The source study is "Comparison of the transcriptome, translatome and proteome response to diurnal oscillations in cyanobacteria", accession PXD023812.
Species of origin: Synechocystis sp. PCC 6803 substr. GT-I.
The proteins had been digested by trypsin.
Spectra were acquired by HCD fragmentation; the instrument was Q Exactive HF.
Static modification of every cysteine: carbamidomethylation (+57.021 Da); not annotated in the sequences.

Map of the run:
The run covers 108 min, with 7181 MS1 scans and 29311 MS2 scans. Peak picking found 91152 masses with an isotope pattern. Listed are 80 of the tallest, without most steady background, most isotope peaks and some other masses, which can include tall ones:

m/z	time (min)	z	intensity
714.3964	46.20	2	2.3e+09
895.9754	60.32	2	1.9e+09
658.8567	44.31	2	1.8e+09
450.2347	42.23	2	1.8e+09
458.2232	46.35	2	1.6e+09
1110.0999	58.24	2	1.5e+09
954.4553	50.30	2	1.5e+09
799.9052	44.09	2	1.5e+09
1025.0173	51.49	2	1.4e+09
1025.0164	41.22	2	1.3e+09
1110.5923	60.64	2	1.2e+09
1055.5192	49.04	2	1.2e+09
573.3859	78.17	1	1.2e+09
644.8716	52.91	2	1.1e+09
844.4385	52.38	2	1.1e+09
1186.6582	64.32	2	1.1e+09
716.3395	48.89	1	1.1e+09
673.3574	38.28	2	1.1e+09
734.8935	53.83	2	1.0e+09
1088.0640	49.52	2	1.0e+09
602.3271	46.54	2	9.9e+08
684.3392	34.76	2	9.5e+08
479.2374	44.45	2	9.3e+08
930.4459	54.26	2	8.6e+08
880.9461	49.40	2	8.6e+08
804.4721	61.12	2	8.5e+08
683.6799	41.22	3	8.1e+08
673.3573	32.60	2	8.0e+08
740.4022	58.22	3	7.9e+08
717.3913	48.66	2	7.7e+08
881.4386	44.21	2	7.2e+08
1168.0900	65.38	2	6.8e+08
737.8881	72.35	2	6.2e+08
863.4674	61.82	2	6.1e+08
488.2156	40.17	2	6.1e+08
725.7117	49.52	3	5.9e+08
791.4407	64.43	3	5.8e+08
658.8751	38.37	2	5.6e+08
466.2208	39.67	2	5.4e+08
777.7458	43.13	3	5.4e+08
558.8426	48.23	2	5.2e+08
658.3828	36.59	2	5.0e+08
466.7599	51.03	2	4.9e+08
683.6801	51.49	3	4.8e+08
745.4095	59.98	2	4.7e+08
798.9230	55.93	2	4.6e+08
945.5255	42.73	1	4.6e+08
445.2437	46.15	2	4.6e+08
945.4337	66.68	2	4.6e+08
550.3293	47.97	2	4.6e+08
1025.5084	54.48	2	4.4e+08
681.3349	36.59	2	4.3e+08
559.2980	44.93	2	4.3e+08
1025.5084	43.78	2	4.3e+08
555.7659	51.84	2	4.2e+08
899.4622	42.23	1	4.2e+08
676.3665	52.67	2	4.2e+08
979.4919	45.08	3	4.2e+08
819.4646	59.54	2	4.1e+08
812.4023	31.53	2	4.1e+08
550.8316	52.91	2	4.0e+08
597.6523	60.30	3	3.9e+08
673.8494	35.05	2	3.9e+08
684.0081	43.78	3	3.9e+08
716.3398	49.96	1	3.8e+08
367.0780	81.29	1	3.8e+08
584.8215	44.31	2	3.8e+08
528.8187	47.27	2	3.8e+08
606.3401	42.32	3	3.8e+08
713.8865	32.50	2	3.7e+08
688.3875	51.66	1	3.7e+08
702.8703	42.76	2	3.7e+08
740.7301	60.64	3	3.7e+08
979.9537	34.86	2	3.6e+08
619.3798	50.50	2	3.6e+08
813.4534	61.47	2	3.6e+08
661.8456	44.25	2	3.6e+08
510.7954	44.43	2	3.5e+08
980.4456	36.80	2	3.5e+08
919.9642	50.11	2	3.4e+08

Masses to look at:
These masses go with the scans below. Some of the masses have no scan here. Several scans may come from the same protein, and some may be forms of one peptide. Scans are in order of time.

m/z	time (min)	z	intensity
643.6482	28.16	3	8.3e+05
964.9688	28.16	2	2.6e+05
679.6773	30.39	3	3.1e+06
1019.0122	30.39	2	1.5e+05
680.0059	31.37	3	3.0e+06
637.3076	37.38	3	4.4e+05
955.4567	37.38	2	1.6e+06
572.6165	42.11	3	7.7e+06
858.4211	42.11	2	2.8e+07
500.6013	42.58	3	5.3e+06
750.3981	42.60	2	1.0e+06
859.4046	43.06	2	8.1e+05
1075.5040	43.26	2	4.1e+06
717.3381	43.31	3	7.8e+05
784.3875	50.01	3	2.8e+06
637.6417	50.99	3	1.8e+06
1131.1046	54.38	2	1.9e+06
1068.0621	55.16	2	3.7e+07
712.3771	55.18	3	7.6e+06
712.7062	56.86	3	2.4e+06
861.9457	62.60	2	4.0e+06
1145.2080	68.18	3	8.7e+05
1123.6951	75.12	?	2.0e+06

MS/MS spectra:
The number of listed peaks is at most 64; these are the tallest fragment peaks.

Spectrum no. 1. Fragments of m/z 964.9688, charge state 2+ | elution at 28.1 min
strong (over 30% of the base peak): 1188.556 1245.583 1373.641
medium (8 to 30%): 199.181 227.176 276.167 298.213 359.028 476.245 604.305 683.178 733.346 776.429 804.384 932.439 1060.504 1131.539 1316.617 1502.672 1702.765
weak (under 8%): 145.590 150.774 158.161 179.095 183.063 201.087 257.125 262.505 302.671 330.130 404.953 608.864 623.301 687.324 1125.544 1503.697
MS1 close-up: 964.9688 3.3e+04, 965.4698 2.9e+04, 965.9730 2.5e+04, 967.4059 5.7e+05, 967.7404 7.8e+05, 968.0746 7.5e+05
Interpreted peaks: 199.18 -> a2 | 201.09 -> internal AE | 227.18 -> b2 | 257.13 -> internal QQ | 276.17 -> y2 | 298.21 -> b3 | 330.13 -> internal AEE | 476.25 -> y4 | 604.31 -> y5 | 623.30 -> y12²⁺ | 687.32 -> y14²⁺ | 733.35 -> y6 | 804.38 -> y7 | 932.44 -> y8 | 1060.50 -> y9 | 1125.54 -> b12 | 1131.54 -> y10 | 1188.56 -> y11 | 1245.58 -> y12 | 1316.62 -> y13 | 1373.64 -> y14 | 1502.67 -> y15 | 1702.77 -> y17
Putative peptide: LLAEEGAGGAQQAEQAETR
ID confidence: near certain
Runners-up: none found
Protein: Sll0141 protein (sll0141, P74462)

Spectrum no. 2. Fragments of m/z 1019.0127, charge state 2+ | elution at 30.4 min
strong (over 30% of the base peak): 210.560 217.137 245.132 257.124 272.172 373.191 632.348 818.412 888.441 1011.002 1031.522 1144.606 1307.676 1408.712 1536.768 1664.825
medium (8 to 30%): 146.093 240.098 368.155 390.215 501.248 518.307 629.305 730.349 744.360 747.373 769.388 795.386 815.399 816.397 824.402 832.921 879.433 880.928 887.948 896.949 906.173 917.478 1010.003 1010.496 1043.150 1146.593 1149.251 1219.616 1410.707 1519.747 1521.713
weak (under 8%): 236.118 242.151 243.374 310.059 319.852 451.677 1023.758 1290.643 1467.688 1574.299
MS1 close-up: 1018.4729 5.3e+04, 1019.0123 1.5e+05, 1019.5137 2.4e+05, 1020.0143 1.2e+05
Interpreted peaks: 217.14 -> a2 | 242.15 -> internal IQ | 245.13 -> b2 | 257.12 -> internal QQ | 373.19 -> b3 | 501.25 -> b4 | 518.31 -> y5 | 629.31 -> b5 | 632.35 -> y6 | 730.35 -> b6 | 747.37 -> y7 | 818.41 -> y8 | 824.40 -> y15-NH3²⁺ | 832.92 -> y15²⁺ | 887.95 -> y16-H2O²⁺ | 888.44 -> y16-NH3²⁺ | 896.95 -> y16²⁺ | 917.48 -> y9 | 1010.00 -> parent-H2O²⁺ | 1010.50 -> parent-NH3²⁺ | 1031.52 -> y10 | 1144.61 -> y11 | 1219.62 -> b10 | 1290.64 -> b11 | 1307.68 -> y12 | 1408.71 -> y13 | 1536.77 -> y14 | 1664.83 -> y15
Putative peptide: MIQQQTYLNVADNSGARK
ID confidence: near certain
Runners-up: none found
Protein: Large ribosomal subunit protein uL14 (rplN, P73310)

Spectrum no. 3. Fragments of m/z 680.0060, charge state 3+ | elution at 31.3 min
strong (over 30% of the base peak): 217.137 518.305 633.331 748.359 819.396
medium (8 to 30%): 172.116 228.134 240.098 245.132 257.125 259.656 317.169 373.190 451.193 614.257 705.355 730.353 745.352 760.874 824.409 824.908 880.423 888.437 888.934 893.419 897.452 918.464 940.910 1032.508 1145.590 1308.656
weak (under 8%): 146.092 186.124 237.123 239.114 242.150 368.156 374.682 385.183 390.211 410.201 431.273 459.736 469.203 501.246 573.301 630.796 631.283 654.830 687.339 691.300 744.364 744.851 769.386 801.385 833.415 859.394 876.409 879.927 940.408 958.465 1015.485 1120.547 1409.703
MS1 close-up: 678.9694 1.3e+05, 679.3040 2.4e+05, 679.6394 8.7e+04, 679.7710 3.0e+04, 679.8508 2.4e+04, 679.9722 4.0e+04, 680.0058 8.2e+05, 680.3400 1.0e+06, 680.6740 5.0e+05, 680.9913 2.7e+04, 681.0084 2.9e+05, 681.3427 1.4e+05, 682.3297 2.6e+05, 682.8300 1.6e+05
Relative to scan 2, the neutral mass is about 0.99 Da heavier. Recurring here: scan 2's b2, b3, b4, b6 and y5. Moved by the same mass: that scan's y6 to 633.33, y7 to 748.36, y8 to 819.40, y9 to 918.46, y10 to 1032.51.
Interpreted peaks: 217.14 -> a2 | 228.13 -> internal LN | 242.15 -> internal IQ | 245.13 -> b2 | 257.13 -> internal QQ | 259.66 -> y5²⁺ | 317.17 -> y6²⁺ | 373.19 -> b3 | 374.68 -> y7²⁺ | 385.18 -> internal QQQ | 410.20 -> y8²⁺ | 431.27 -> y4 | 459.74 -> y9²⁺ | 501.25 -> b4 | 518.31 -> y5 | 573.30 -> y11²⁺ | 633.33 -> y6 | 654.83 -> y12²⁺ | 705.36 -> y13²⁺ | 730.35 -> b6 | 748.36 -> y7 | 760.87 -> y14-NH3²⁺ | 769.39 -> y14²⁺ | 801.39 -> y8-H2O | 819.40 -> y8 | 824.41 -> y15-H2O²⁺ | 833.42 -> y15²⁺ | 888.44 -> y16-H2O²⁺ | 888.93 -> y16-NH3²⁺ | 893.42 -> b7 | 918.46 -> y9 | 1015.49 -> y10-NH3 | 1032.51 -> y10 | 1120.55 -> b9 | 1145.59 -> y11 | 1308.66 -> y12 | 1409.70 -> y13
Putative peptide: MIQQQTYLNVADN[+0.9840]SGARK
ID confidence: near certain
Runners-up: none found
Protein: Large ribosomal subunit protein uL14 (rplN, P73310)

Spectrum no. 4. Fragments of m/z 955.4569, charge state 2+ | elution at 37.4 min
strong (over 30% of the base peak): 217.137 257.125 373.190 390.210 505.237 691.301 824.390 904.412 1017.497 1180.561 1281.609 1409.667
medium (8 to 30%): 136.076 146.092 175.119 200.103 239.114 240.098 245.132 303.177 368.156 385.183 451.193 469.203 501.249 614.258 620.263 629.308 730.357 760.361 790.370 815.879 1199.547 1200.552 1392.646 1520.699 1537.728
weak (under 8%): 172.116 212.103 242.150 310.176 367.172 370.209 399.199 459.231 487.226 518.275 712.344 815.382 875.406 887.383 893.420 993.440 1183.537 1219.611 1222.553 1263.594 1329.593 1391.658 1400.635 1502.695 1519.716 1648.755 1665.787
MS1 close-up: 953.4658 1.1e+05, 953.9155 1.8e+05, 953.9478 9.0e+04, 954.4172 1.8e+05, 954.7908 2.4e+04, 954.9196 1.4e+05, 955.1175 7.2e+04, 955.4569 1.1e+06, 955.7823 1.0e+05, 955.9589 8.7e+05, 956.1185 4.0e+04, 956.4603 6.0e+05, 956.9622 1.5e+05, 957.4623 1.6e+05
Relative to scan 3, the neutral mass is about 128.10 Da lighter. Shared peaks include that scan's b2, b3, b4, b6 and b7. Moved by the same mass: that scan's y4 to 303.18 (y3 here), y5 to 390.21 (y4 here), y6 to 505.24 (y5 here), y7 to 620.26 (y6 here), y8 to 691.30 (y7 here).
Interpreted peaks: 136.08 -> imm. Y | 175.12 -> y1 | 217.14 -> a2 | 242.15 -> internal IQ | 245.13 -> b2 | 257.13 -> internal QQ | 303.18 -> y3 | 370.21 -> internal IQQ | 373.19 -> b3 | 385.18 -> internal QQQ | 390.21 -> y4 | 487.23 -> y5-H2O | 501.25 -> b4 | 505.24 -> y5 | 620.26 -> y6 | 629.31 -> b5 | 691.30 -> y7 | 712.34 -> b6-H2O | 730.36 -> b6 | 760.36 -> y14-H2O²⁺ | 790.37 -> y8 | 824.39 -> y15-H2O²⁺ | 875.41 -> b7-H2O | 887.38 -> y9-NH3 | 893.42 -> b7 | 904.41 -> y9 | 1017.50 -> y10 | 1180.56 -> y11 | 1219.61 -> b10 | 1263.59 -> y12-H2O | 1281.61 -> y12 | 1391.66 -> y13-H2O | 1392.65 -> y13-NH3 | 1409.67 -> y13 | 1502.70 -> b13-H2O | 1519.72 -> y14-H2O | 1520.70 -> b13 | 1537.73 -> y14 | 1648.76 -> y15-NH3 | 1665.79 -> y15
Putative peptide: MIQQQTYLNVADN[+0.9840]SGAR
ID confidence: near certain
Runners-up: none found
Protein: Large ribosomal subunit protein uL14 (rplN, P73310)

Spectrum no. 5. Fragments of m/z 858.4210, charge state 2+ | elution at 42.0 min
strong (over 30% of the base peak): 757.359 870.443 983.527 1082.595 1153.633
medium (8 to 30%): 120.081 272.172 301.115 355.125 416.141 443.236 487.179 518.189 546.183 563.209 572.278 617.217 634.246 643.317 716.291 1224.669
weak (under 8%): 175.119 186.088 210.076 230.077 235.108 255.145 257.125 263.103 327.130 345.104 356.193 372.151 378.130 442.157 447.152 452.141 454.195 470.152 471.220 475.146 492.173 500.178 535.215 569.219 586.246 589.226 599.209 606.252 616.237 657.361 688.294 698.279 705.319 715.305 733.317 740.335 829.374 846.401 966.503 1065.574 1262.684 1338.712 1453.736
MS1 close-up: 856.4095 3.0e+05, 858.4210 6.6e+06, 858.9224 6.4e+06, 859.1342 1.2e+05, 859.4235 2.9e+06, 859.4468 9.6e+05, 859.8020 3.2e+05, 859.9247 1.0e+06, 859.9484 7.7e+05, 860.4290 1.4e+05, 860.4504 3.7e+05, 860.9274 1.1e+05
Interpreted peaks: 120.08 -> imm. F | 175.12 -> y1 | 186.09 -> internal NA | 230.08 -> internal DN | 235.11 -> a2 | 255.15 -> y2-NH3 | 257.13 -> internal NAA | 263.10 -> b2 | 272.17 -> y2 | 301.12 -> internal DNA | 345.10 -> internal DDN | 356.19 -> internal NAAV | 372.15 -> internal DNAA | 378.13 -> b3 | 416.14 -> internal DDNA | 443.24 -> y4 | 475.15 -> b4-NH3 | 492.17 -> b4 | 535.22 -> a5 | 546.18 -> b5-NH3 | 563.21 -> b5 | 572.28 -> y5 | 606.25 -> a6 | 616.24 -> b6-H2O | 617.22 -> b6-NH3 | 634.25 -> b6 | 643.32 -> y6 | 705.32 -> a7 | 715.31 -> b7-H2O | 716.29 -> b7-NH3 | 733.32 -> b7 | 740.34 -> y7-NH3 | 757.36 -> y7 | 829.37 -> b8-NH3 | 846.40 -> b8 | 870.44 -> y8 | 966.50 -> y9-NH3 | 983.53 -> y9 | 1065.57 -> y10-NH3 | 1082.60 -> y10 | 1153.63 -> y11 | 1224.67 -> y12 | 1338.71 -> y13 | 1453.74 -> y14
Putative peptide: FDDNAAVIINAEGNPR
ID confidence: near certain
Runners-up: none found
Protein: Large ribosomal subunit protein uL14 (rplN, P73310)

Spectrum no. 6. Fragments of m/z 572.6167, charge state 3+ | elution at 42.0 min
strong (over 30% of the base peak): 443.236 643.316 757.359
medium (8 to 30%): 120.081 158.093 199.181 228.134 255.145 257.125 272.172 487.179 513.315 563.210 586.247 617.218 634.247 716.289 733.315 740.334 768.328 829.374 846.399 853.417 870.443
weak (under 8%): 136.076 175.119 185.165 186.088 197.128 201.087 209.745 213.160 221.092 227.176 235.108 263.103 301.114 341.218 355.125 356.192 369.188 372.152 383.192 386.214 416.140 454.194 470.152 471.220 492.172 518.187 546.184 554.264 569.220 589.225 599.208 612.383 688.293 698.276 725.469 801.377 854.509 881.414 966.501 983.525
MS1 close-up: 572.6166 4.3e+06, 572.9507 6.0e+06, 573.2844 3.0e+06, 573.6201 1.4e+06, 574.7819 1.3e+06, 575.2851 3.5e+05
The same neutral mass as scan 5, in a different charge state and at about the same time. The peaks in common include scan 5's b8, y1, y2, y4, y6, y7, y8 and y9.
Interpreted peaks: 120.08 -> imm. F | 158.09 -> y1-NH3 | 175.12 -> y1 | 185.17 -> internal VI-CO | 186.09 -> internal NA | 199.18 -> internal II-CO | 201.09 -> internal AE | 213.16 -> internal VI | 227.18 -> internal II | 228.13 -> internal IN | 235.11 -> a2 | 255.15 -> y2-NH3 | 257.13 -> internal NAA | 263.10 -> b2 | 272.17 -> y2 | 301.11 -> internal DNA | 341.22 -> internal IIN | 356.19 -> internal NAAV | 369.19 -> y3-NH3 | 372.15 -> internal DNAA | 386.21 -> y3 | 416.14 -> internal DDNA | 443.24 -> y4 | 492.17 -> b4 | 546.18 -> b5-NH3 | 554.26 -> y5-H2O | 563.21 -> b5 | 617.22 -> b6-NH3 | 634.25 -> b6 | 643.32 -> y6 | 716.29 -> b7-NH3 | 733.32 -> b7 | 740.33 -> y7-NH3 | 757.36 -> y7 | 829.37 -> b8-NH3 | 846.40 -> b8 | 853.42 -> y8-NH3 | 870.44 -> y8 | 966.50 -> y9-NH3 | 983.53 -> y9
Putative peptide: FDDNAAVIINAEGNPR
ID confidence: near certain
Runners-up: none found
Protein: Large ribosomal subunit protein uL14 (rplN, P73310)
Probably mixed in: GYAEIVPIAGR, 2+, precursor 573.32. Ions: 221.09 -> b2 | 513.32 -> y5 | 612.38 -> y6 | 725.47 -> y7 | 854.51 -> y8

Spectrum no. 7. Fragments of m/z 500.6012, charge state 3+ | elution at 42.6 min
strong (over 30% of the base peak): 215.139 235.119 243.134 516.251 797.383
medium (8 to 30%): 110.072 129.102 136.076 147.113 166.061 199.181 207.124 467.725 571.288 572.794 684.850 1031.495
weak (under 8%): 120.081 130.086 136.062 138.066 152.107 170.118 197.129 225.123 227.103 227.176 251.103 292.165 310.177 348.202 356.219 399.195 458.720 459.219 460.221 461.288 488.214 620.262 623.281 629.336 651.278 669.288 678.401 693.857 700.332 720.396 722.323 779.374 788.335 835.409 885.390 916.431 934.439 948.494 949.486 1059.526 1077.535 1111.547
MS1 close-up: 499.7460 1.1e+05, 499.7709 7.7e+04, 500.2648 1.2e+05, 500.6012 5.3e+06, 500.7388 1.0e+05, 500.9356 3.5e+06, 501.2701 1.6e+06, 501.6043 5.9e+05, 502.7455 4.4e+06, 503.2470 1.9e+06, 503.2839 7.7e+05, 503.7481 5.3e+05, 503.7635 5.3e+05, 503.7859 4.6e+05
Interpreted peaks: 110.07 -> imm. H | 120.08 -> imm. F | 129.10 -> y1-H2O | 130.09 -> y1-NH3 | 136.08 -> imm. Y | 147.11 -> y1 | 199.18 -> internal LL-CO | 207.12 -> internal PH-CO | 215.14 -> a2 | 225.12 -> b2-H2O | 227.10 -> internal PE | 227.18 -> internal LL | 235.12 -> internal PH | 243.13 -> b2 | 292.17 -> y2-H2O | 310.18 -> y2 | 348.20 -> internal LPH | 356.22 -> b3 | 399.20 -> y7²⁺ | 458.72 -> y8-H2O²⁺ | 459.22 -> y8-H2O²⁺ M+1 | 461.29 -> internal LLPH | 467.73 -> y8²⁺ | 488.21 -> internal PEGGF | 516.25 -> y9²⁺ | 571.29 -> y5 | 572.79 -> y10²⁺ | 629.34 -> y11²⁺ | 651.28 -> internal PEGGFY | 684.85 -> y12-H2O²⁺ | 693.86 -> y12²⁺ | 700.33 -> y6 | 779.37 -> y7-H2O | 797.38 -> y7 | 916.43 -> y8-H2O | 934.44 -> y8 | 1031.50 -> y9
Putative peptide: LELLPHPEGGFYK
ID confidence: near certain
Runners-up: none found
Protein: Sll1188 protein (sll1188, P72845)

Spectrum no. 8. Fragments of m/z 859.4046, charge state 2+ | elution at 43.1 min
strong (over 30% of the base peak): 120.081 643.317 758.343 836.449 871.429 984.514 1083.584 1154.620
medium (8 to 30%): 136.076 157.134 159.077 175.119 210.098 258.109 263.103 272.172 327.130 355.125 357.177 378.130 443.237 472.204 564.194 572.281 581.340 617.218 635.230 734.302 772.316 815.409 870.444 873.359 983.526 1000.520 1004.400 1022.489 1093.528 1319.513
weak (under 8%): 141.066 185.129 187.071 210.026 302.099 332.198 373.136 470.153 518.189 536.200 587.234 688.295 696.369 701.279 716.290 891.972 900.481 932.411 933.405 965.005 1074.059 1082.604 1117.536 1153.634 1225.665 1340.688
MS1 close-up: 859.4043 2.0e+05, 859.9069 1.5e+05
Against scan 6, the neutral mass is about 1.97 Da heavier. Recurring here: scan 6's b2, y1, y2, y4 and y6.
Interpreted peaks: 120.08 -> imm. F | 159.08 -> internal N[+0.9840]A-CO | 175.12 -> y1 | 187.07 -> internal N[+0.9840]A | 258.11 -> internal N[+0.9840]AA | 263.10 -> b2 | 272.17 -> y2 | 302.10 -> internal DN[+0.9840]A | 357.18 -> internal N[+0.9840]AAV | 373.14 -> internal DN[+0.9840]AA | 378.13 -> b3 | 443.24 -> y4 | 536.20 -> a5 | 564.19 -> b5 | 572.28 -> y5 | 617.22 -> b6-H2O | 635.23 -> b6 | 643.32 -> y6 | 716.29 -> b7-H2O | 734.30 -> b7 | 758.34 -> y7 | 871.43 -> y8 | 984.51 -> y9 | 1083.58 -> y10 | 1154.62 -> y11 | 1225.67 -> y12 | 1340.69 -> y13
Putative peptide: FDDN[+0.9840]AAVIIN[+0.9840]AEGNPR
ID confidence: near certain
Runners-up: none found
Protein: Large ribosomal subunit protein uL14 (rplN, P73310)

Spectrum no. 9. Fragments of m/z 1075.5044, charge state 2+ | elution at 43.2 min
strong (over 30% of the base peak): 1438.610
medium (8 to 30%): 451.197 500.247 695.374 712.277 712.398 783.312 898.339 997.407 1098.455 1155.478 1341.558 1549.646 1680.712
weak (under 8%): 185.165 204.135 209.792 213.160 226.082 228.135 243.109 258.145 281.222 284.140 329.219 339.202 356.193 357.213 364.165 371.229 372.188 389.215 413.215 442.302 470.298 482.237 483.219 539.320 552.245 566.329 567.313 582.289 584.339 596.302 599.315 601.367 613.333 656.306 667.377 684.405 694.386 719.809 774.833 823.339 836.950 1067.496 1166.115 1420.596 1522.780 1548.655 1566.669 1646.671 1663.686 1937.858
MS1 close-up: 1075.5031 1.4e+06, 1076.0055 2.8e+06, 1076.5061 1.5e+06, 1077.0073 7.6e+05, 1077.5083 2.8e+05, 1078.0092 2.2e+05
Interpreted peaks: 185.17 -> a2 | 204.14 -> y2 | 213.16 -> b2 | 228.14 -> internal LN | 243.11 -> internal NQ | 258.15 -> internal SGL | 284.14 -> internal PW | 329.22 -> a4 | 339.20 -> b4-H2O | 356.19 -> internal LNQ | 357.21 -> b4 | 364.17 -> y3 | 372.19 -> internal SGLN | 413.22 -> internal GLNQ | 442.30 -> a5 | 451.20 -> y4 | 470.30 -> b5 | 552.25 -> y5 | 566.33 -> b6-H2O | 567.31 -> b6-NH3 | 584.34 -> b6 | 656.31 -> internal PWGTVD | 684.41 -> a7 | 694.39 -> b7-H2O | 695.37 -> b7-NH3 | 712.28 -> y6 | 712.40 -> b7 | 719.81 -> y13²⁺ | 774.83 -> y14-H2O²⁺ | 783.31 -> y7 | 898.34 -> y8 | 997.41 -> y9 | 1098.46 -> y10 | 1155.48 -> y11 | 1341.56 -> y12 | 1420.60 -> y13-H2O | 1438.61 -> y13 | 1548.66 -> y14-H2O | 1549.65 -> y14-NH3 | 1566.67 -> y14 | 1663.69 -> y15-NH3 | 1680.71 -> y15 | 1937.86 -> y18
Putative peptide: IVSGLNQPWGTVDACTSCGK
ID confidence: near certain
Runners-up: none found
Protein: Hydrogenase subunit (hoxU, P74022)

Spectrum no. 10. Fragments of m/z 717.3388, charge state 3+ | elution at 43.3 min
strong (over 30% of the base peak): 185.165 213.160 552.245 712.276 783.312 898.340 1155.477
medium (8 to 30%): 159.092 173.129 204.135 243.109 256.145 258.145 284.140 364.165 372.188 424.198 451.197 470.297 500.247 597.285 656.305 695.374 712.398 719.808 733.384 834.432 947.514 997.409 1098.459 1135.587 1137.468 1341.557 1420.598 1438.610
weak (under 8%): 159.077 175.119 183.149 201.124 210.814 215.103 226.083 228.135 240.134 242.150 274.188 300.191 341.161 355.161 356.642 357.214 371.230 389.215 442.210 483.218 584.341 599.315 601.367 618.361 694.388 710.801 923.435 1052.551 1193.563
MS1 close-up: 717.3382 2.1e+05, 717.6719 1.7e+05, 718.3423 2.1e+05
Same neutral mass as scan 9, in a different charge state and at about the same time. Shared peaks include scan 9's y7, y8, y9, y10, y11, y12, y13 and y13²⁺.
Interpreted peaks: 159.08 -> internal GT | 159.09 -> imm. W | 173.13 -> internal TV-CO | 185.17 -> a2 | 201.12 -> internal TV | 204.14 -> y2 | 213.16 -> b2 | 215.10 -> internal VD | 228.14 -> internal LN | 240.13 -> internal SGL-H2O | 243.11 -> internal NQ | 256.15 -> internal PW-CO | 258.15 -> internal SGL | 284.14 -> internal PW | 300.19 -> b3 | 341.16 -> internal PWG | 356.64 -> y6²⁺ | 357.21 -> b4 | 364.17 -> y3 | 372.19 -> internal SGLN | 442.21 -> internal PWGT | 451.20 -> y4 | 470.30 -> b5 | 552.25 -> y5 | 584.34 -> b6 | 656.31 -> internal PWGTVD | 694.39 -> b7-H2O | 695.37 -> b7-NH3 | 710.80 -> y13-H2O²⁺ | 712.28 -> y6 | 712.40 -> b7 | 719.81 -> y13²⁺ | 783.31 -> y7 | 898.34 -> y8 | 997.41 -> y9 | 1052.55 -> b10 | 1098.46 -> y10 | 1135.59 -> b11-H2O | 1137.47 -> y11-H2O | 1155.48 -> y11 | 1341.56 -> y12 | 1420.60 -> y13-H2O | 1438.61 -> y13
Putative peptide: IVSGLNQPWGTVDACTSCGK
ID confidence: near certain
Runners-up: none found
Protein: Hydrogenase subunit (hoxU, P74022)

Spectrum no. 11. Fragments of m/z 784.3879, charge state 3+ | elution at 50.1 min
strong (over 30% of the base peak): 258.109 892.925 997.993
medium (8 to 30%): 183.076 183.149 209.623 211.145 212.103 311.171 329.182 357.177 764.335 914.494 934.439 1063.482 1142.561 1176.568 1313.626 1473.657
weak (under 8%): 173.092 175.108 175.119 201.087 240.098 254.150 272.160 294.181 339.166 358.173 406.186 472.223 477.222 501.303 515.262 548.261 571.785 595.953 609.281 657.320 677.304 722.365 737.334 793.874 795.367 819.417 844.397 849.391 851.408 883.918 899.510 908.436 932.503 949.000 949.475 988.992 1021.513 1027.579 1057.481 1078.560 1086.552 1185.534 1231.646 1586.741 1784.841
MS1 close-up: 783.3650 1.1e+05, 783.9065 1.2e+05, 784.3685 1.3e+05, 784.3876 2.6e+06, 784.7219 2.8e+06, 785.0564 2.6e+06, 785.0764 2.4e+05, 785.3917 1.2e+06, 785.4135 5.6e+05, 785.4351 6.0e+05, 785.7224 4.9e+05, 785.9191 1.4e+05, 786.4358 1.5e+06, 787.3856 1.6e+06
Interpreted peaks: 173.09 -> a2 | 175.12 -> y1 | 183.08 -> b2-H2O | 183.15 -> internal PI-CO | 201.09 -> b2 | 211.15 -> internal PI | 240.10 -> b3-H2O | 254.15 -> internal GVP | 258.11 -> b3 | 329.18 -> a4 | 339.17 -> b4-H2O | 357.18 -> b4 | 406.19 -> y3 | 472.22 -> internal PTLC | 477.22 -> y4 | 548.26 -> y5 | 609.28 -> internal PTLCH | 657.32 -> y12²⁺ | 677.30 -> y6 | 722.37 -> internal PTLCHL | 737.33 -> y13²⁺ | 764.34 -> y7 | 793.87 -> y14²⁺ | 844.40 -> y15²⁺ | 883.92 -> y16-H2O²⁺ | 892.93 -> y16²⁺ | 934.44 -> y9 | 949.48 -> y17²⁺ | 988.99 -> y18-H2O²⁺ | 997.99 -> y18²⁺ | 1063.48 -> y10 | 1176.57 -> y11 | 1313.63 -> y12 | 1473.66 -> y13 | 1586.74 -> y14 | 1784.84 -> y16
Putative peptide: EAGVPIPTLCHLEGISEAAACR
ID confidence: near certain
Runners-up: none found
Protein: Hydrogenase subunit (hoxU, P74022)

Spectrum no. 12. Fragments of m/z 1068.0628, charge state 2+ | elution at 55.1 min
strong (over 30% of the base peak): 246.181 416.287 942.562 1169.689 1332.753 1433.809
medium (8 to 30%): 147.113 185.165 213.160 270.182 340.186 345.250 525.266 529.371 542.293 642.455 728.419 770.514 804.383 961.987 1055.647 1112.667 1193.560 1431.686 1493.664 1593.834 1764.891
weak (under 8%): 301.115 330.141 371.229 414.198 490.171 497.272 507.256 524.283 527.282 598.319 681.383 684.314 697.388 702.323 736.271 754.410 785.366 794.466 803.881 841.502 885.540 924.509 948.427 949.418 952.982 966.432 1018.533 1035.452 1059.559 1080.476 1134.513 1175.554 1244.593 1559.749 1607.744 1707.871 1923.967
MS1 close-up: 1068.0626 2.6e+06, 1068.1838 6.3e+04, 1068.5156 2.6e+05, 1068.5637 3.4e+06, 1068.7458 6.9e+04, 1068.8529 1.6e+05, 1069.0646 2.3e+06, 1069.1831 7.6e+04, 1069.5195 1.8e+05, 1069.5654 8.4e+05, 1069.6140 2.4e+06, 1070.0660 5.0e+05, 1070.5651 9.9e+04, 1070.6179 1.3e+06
Interpreted peaks: 147.11 -> y1 | 185.17 -> a2 | 213.16 -> b2 | 246.18 -> y2 | 270.18 -> b3 | 301.12 -> internal GDQ | 330.14 -> internal GTGN | 345.25 -> y3 | 371.23 -> b4 | 414.20 -> internal IGDQ | 416.29 -> y4 | 524.28 -> b6-H2O | 525.27 -> b6-NH3 | 529.37 -> y5 | 542.29 -> b6 | 642.46 -> y6 | 684.31 -> b7-H2O | 702.32 -> b7 | 770.51 -> y7 | 785.37 -> b8-H2O | 885.54 -> y8 | 942.56 -> y9 | 948.43 -> b9-H2O | 952.98 -> y19-H2O²⁺ | 961.99 -> y19²⁺ | 966.43 -> b9 | 1018.53 -> y20²⁺ | 1055.65 -> y10 | 1080.48 -> b11 | 1112.67 -> y11 | 1169.69 -> y12 | 1175.55 -> b12-H2O | 1193.56 -> b12 | 1332.75 -> y13 | 1433.81 -> y14 | 1493.66 -> b15 | 1593.83 -> y15 | 1707.87 -> y16 | 1764.89 -> y17
Putative peptide: VLGTGNCTYGGIGDQIIAVVK
ID confidence: near certain
Runners-up: none found
Protein: Large ribosomal subunit protein uL14 (rplN, P73310)

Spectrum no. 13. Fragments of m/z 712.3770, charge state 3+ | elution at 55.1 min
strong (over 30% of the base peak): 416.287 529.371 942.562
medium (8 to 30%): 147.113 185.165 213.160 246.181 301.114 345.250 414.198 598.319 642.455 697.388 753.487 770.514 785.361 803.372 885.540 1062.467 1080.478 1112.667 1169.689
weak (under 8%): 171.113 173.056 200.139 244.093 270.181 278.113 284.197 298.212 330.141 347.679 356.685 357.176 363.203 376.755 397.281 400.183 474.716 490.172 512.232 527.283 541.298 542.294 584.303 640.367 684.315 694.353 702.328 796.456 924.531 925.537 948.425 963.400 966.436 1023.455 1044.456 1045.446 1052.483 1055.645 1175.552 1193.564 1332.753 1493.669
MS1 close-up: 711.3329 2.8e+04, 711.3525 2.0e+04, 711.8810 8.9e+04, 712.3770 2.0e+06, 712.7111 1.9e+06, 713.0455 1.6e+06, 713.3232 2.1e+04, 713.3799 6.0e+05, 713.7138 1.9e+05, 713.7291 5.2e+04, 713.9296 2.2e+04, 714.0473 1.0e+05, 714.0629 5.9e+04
The same neutral mass as scan 12, in a different charge state and at about the same time. The peaks in common include scan 12's y6, y7, y8, y9, y10, y11, y12 and y13.
Interpreted peaks: 147.11 -> y1 | 171.11 -> internal LG | 173.06 -> internal GD | 185.17 -> a2 | 213.16 -> b2 | 244.09 -> internal DQ | 246.18 -> y2 | 270.18 -> b3 | 278.11 -> internal YGG | 284.20 -> internal IAV | 298.21 -> internal IIA | 301.11 -> internal GDQ | 330.14 -> internal GTGN | 345.25 -> y3 | 357.18 -> internal DQI | 397.28 -> internal IIAV | 414.20 -> internal IGDQ | 416.29 -> y4 | 529.37 -> y5 | 542.29 -> b6 | 642.46 -> y6 | 684.32 -> b7-H2O | 702.33 -> b7 | 753.49 -> y7-NH3 | 770.51 -> y7 | 785.36 -> b8-H2O | 803.37 -> b8 | 885.54 -> y8 | 925.54 -> y9-NH3 | 942.56 -> y9 | 948.43 -> b9-H2O | 966.44 -> b9 | 1023.46 -> b10 | 1052.48 -> a11 | 1055.65 -> y10 | 1062.47 -> b11-H2O | 1080.48 -> b11 | 1112.67 -> y11 | 1169.69 -> y12 | 1175.55 -> b12-H2O | 1193.56 -> b12 | 1332.75 -> y13 | 1493.67 -> b15
Putative peptide: VLGTGNCTYGGIGDQIIAVVK
ID confidence: near certain
Runners-up: none found
Protein: Large ribosomal subunit protein uL14 (rplN, P73310)

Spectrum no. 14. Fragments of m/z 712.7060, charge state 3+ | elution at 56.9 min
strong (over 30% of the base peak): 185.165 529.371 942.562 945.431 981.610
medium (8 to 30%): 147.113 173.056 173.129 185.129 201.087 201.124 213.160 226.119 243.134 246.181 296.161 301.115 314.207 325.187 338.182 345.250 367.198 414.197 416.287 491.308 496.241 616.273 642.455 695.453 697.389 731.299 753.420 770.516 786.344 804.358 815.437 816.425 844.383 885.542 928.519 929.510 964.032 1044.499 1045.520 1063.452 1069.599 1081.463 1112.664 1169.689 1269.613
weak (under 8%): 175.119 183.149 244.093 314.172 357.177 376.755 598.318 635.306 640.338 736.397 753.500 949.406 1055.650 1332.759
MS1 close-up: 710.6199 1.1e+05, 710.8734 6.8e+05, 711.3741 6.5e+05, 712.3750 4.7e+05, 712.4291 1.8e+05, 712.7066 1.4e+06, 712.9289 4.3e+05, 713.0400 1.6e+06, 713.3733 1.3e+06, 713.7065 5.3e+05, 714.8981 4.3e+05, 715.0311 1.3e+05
Relative to scan 12, the neutral mass is about 0.99 Da heavier. Recurring here: that scan's y6, y7, y8, y9, y10, y11, y12 and y13. Moved by the same mass: scan 12's b11 to 1081.46.
Interpreted peaks: 147.11 -> y1 | 173.06 -> internal GN[+0.9840] | 173.13 -> y3²⁺ | 185.13 -> internal IA | 185.17 -> a2 | 213.16 -> b2 | 244.09 -> internal DQ | 246.18 -> y2 | 301.12 -> internal GDQ | 345.25 -> y3 | 357.18 -> internal DQI | 414.20 -> internal IGDQ | 416.29 -> y4 | 529.37 -> y5 | 642.46 -> y6 | 770.52 -> y7 | 786.34 -> b8-H2O | 804.36 -> b8 | 885.54 -> y8 | 942.56 -> y9 | 949.41 -> b9-H2O | 1055.65 -> y10 | 1063.45 -> b11-H2O | 1081.46 -> b11 | 1112.66 -> y11 | 1169.69 -> y12 | 1332.76 -> y13
Putative peptide: VLGTGN[+0.9840]CTYGGIGDQIIAVVK
ID confidence: very likely
Runners-up: none found
Protein: Large ribosomal subunit protein uL14 (rplN, P73310)

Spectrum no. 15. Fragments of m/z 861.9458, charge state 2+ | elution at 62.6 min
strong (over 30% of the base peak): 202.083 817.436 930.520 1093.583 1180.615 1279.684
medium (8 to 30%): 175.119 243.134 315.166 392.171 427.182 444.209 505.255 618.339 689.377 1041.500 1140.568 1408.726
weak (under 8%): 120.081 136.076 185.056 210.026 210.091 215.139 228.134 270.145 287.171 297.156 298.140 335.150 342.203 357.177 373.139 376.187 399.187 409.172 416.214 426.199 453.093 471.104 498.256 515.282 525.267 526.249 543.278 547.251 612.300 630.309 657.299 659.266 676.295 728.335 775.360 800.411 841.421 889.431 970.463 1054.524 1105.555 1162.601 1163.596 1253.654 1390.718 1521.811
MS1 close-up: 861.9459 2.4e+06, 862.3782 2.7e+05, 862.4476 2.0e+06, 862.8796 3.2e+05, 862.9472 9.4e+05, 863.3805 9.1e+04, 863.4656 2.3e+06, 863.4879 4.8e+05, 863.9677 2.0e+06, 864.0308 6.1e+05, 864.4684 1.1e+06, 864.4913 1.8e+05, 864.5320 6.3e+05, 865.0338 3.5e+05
Interpreted peaks: 136.08 -> imm. Y | 175.12 -> y1 | 185.06 -> b2-NH3 | 202.08 -> b2 | 215.14 -> internal LE-CO | 228.13 -> internal NL | 243.13 -> internal LE | 287.17 -> a3 | 297.16 -> b3-H2O | 298.14 -> b3-NH3 | 315.17 -> b3 | 335.15 -> y2 | 342.20 -> internal LEV | 357.18 -> internal NLE | 392.17 -> y3 | 416.21 -> a4 | 426.20 -> b4-H2O | 427.18 -> b4-NH3 | 444.21 -> b4 | 505.26 -> y4 | 515.28 -> a5 | 525.27 -> b5-H2O | 526.25 -> b5-NH3 | 543.28 -> b5 | 612.30 -> b6-H2O | 618.34 -> y5 | 630.31 -> b6 | 689.38 -> y6 | 775.36 -> b7-H2O | 800.41 -> y7-NH3 | 817.44 -> y7 | 889.43 -> b8-NH3 | 930.52 -> y8 | 1093.58 -> y9 | 1105.56 -> b10 | 1162.60 -> y10-H2O | 1163.60 -> y10-NH3 | 1180.62 -> y10 | 1279.68 -> y11 | 1390.72 -> y12-H2O | 1408.73 -> y12 | 1521.81 -> y13
Putative peptide: SNLEVSYLQAILGCR
ID confidence: near certain
Runners-up: none found
Protein: Chaperone protein DnaJ 1 (dnaJ1, Q55505)

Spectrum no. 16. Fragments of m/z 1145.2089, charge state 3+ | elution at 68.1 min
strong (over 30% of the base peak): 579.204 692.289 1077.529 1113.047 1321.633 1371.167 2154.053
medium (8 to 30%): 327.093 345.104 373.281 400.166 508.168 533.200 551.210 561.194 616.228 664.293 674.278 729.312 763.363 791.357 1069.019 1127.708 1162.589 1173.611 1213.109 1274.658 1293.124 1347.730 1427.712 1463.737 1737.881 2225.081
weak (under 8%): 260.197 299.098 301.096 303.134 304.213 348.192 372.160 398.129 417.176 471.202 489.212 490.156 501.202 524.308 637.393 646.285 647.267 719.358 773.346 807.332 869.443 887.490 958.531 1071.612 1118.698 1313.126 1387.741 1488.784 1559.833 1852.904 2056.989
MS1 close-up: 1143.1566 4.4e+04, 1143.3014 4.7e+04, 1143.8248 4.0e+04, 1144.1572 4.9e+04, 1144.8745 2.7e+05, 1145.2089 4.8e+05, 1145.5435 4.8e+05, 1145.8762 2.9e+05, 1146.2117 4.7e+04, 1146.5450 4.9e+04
Interpreted peaks: 260.20 -> y2 | 327.09 -> b4-H2O | 345.10 -> b4 | 348.19 -> internal YAL | 373.28 -> y3 | 417.18 -> internal PGFD | 490.16 -> b5-H2O | 508.17 -> b5 | 551.21 -> a6 | 561.19 -> b6-H2O | 579.20 -> b6 | 664.29 -> a7 | 674.28 -> b7-H2O | 692.29 -> b7 | 763.36 -> a8 | 773.35 -> b8-H2O | 791.36 -> b8 | 869.44 -> y14²⁺ | 887.49 -> y7 | 958.53 -> y8 | 1069.02 -> y18-NH3²⁺ | 1071.61 -> y9 | 1077.53 -> y18²⁺ | 1113.05 -> y19²⁺ | 1162.59 -> y20²⁺ | 1213.11 -> y21²⁺ | 1293.12 -> y22²⁺ | 1313.13 -> y23-NH3²⁺ | 1321.63 -> y23²⁺ | 1347.73 -> y11 | 1371.17 -> y24²⁺ | 1427.71 -> y25²⁺ | 1737.88 -> y14 | 1852.90 -> y15 | 2056.99 -> y17 | 2154.05 -> y18 | 2225.08 -> y19
Putative peptide: N[+0.9840]GGDYALVGCTVAPGFDFQDFELANREDLLK selected as M+1
ID confidence: very likely
Runners-up: none found
Protein: Sll1188 protein (sll1188, P72845)

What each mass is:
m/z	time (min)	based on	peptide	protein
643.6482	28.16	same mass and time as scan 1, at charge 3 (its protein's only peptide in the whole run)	LLAEEGAGGAQQAEQAETR	Sll0141 protein (P74462) (rests on one peptide)
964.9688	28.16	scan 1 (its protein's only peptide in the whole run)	LLAEEGAGGAQQAEQAETR	Sll0141 protein (P74462) (rests on one peptide)
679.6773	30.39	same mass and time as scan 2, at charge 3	MIQQQTYLNVADNSGARK	rplN
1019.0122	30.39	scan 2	MIQQQTYLNVADNSGARK	rplN
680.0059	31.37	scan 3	MIQQQTYLNVADN[+0.9840]SGARK	rplN
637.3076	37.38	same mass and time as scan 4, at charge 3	MIQQQTYLNVADN[+0.9840]SGAR	rplN
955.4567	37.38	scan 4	MIQQQTYLNVADN[+0.9840]SGAR	rplN
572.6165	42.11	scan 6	FDDNAAVIINAEGNPR	rplN
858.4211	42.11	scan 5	FDDNAAVIINAEGNPR	rplN
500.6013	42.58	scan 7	LELLPHPEGGFYK	Sll1188 protein (P72845)
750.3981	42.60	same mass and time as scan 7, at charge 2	LELLPHPEGGFYK	Sll1188 protein (P72845)
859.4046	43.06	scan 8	FDDN[+0.9840]AAVIIN[+0.9840]AEGNPR	rplN
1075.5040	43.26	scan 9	IVSGLNQPWGTVDACTSCGK	hoxU
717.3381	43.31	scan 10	IVSGLNQPWGTVDACTSCGK	hoxU
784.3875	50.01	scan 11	EAGVPIPTLCHLEGISEAAACR	hoxU
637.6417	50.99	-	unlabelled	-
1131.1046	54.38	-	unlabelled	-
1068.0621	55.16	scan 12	VLGTGNCTYGGIGDQIIAVVK	rplN
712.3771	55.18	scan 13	VLGTGNCTYGGIGDQIIAVVK	rplN
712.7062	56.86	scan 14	VLGTGN[+0.9840]CTYGGIGDQIIAVVK	rplN
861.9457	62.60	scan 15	SNLEVSYLQAILGCR	dnaJ1
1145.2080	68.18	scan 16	N[+0.9840]GGDYALVGCTVAPGFDFQDFELANREDLLK selected as M+1	Sll1188 protein (P72845)
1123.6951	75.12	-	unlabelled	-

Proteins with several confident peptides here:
- Scans 2, 3, 4, 5, 6, 8, 12, 13 and 14: 4 peptides of Large ribosomal subunit protein uL14 (rplN, P73310). These scans cover residues 1-18, 24-44 and 79-94 of its 122 residues.
- Scans 7 and 16: 2 peptides of Sll1188 protein (sll1188, P72845). These scans cover residues 12-24 and 119-149 of its 164 residues.
- Scans 9, 10 and 11: 2 peptides of Hydrogenase subunit (hoxU, P74022). These scans cover residues 27-48 and 178-197 of its 238 residues.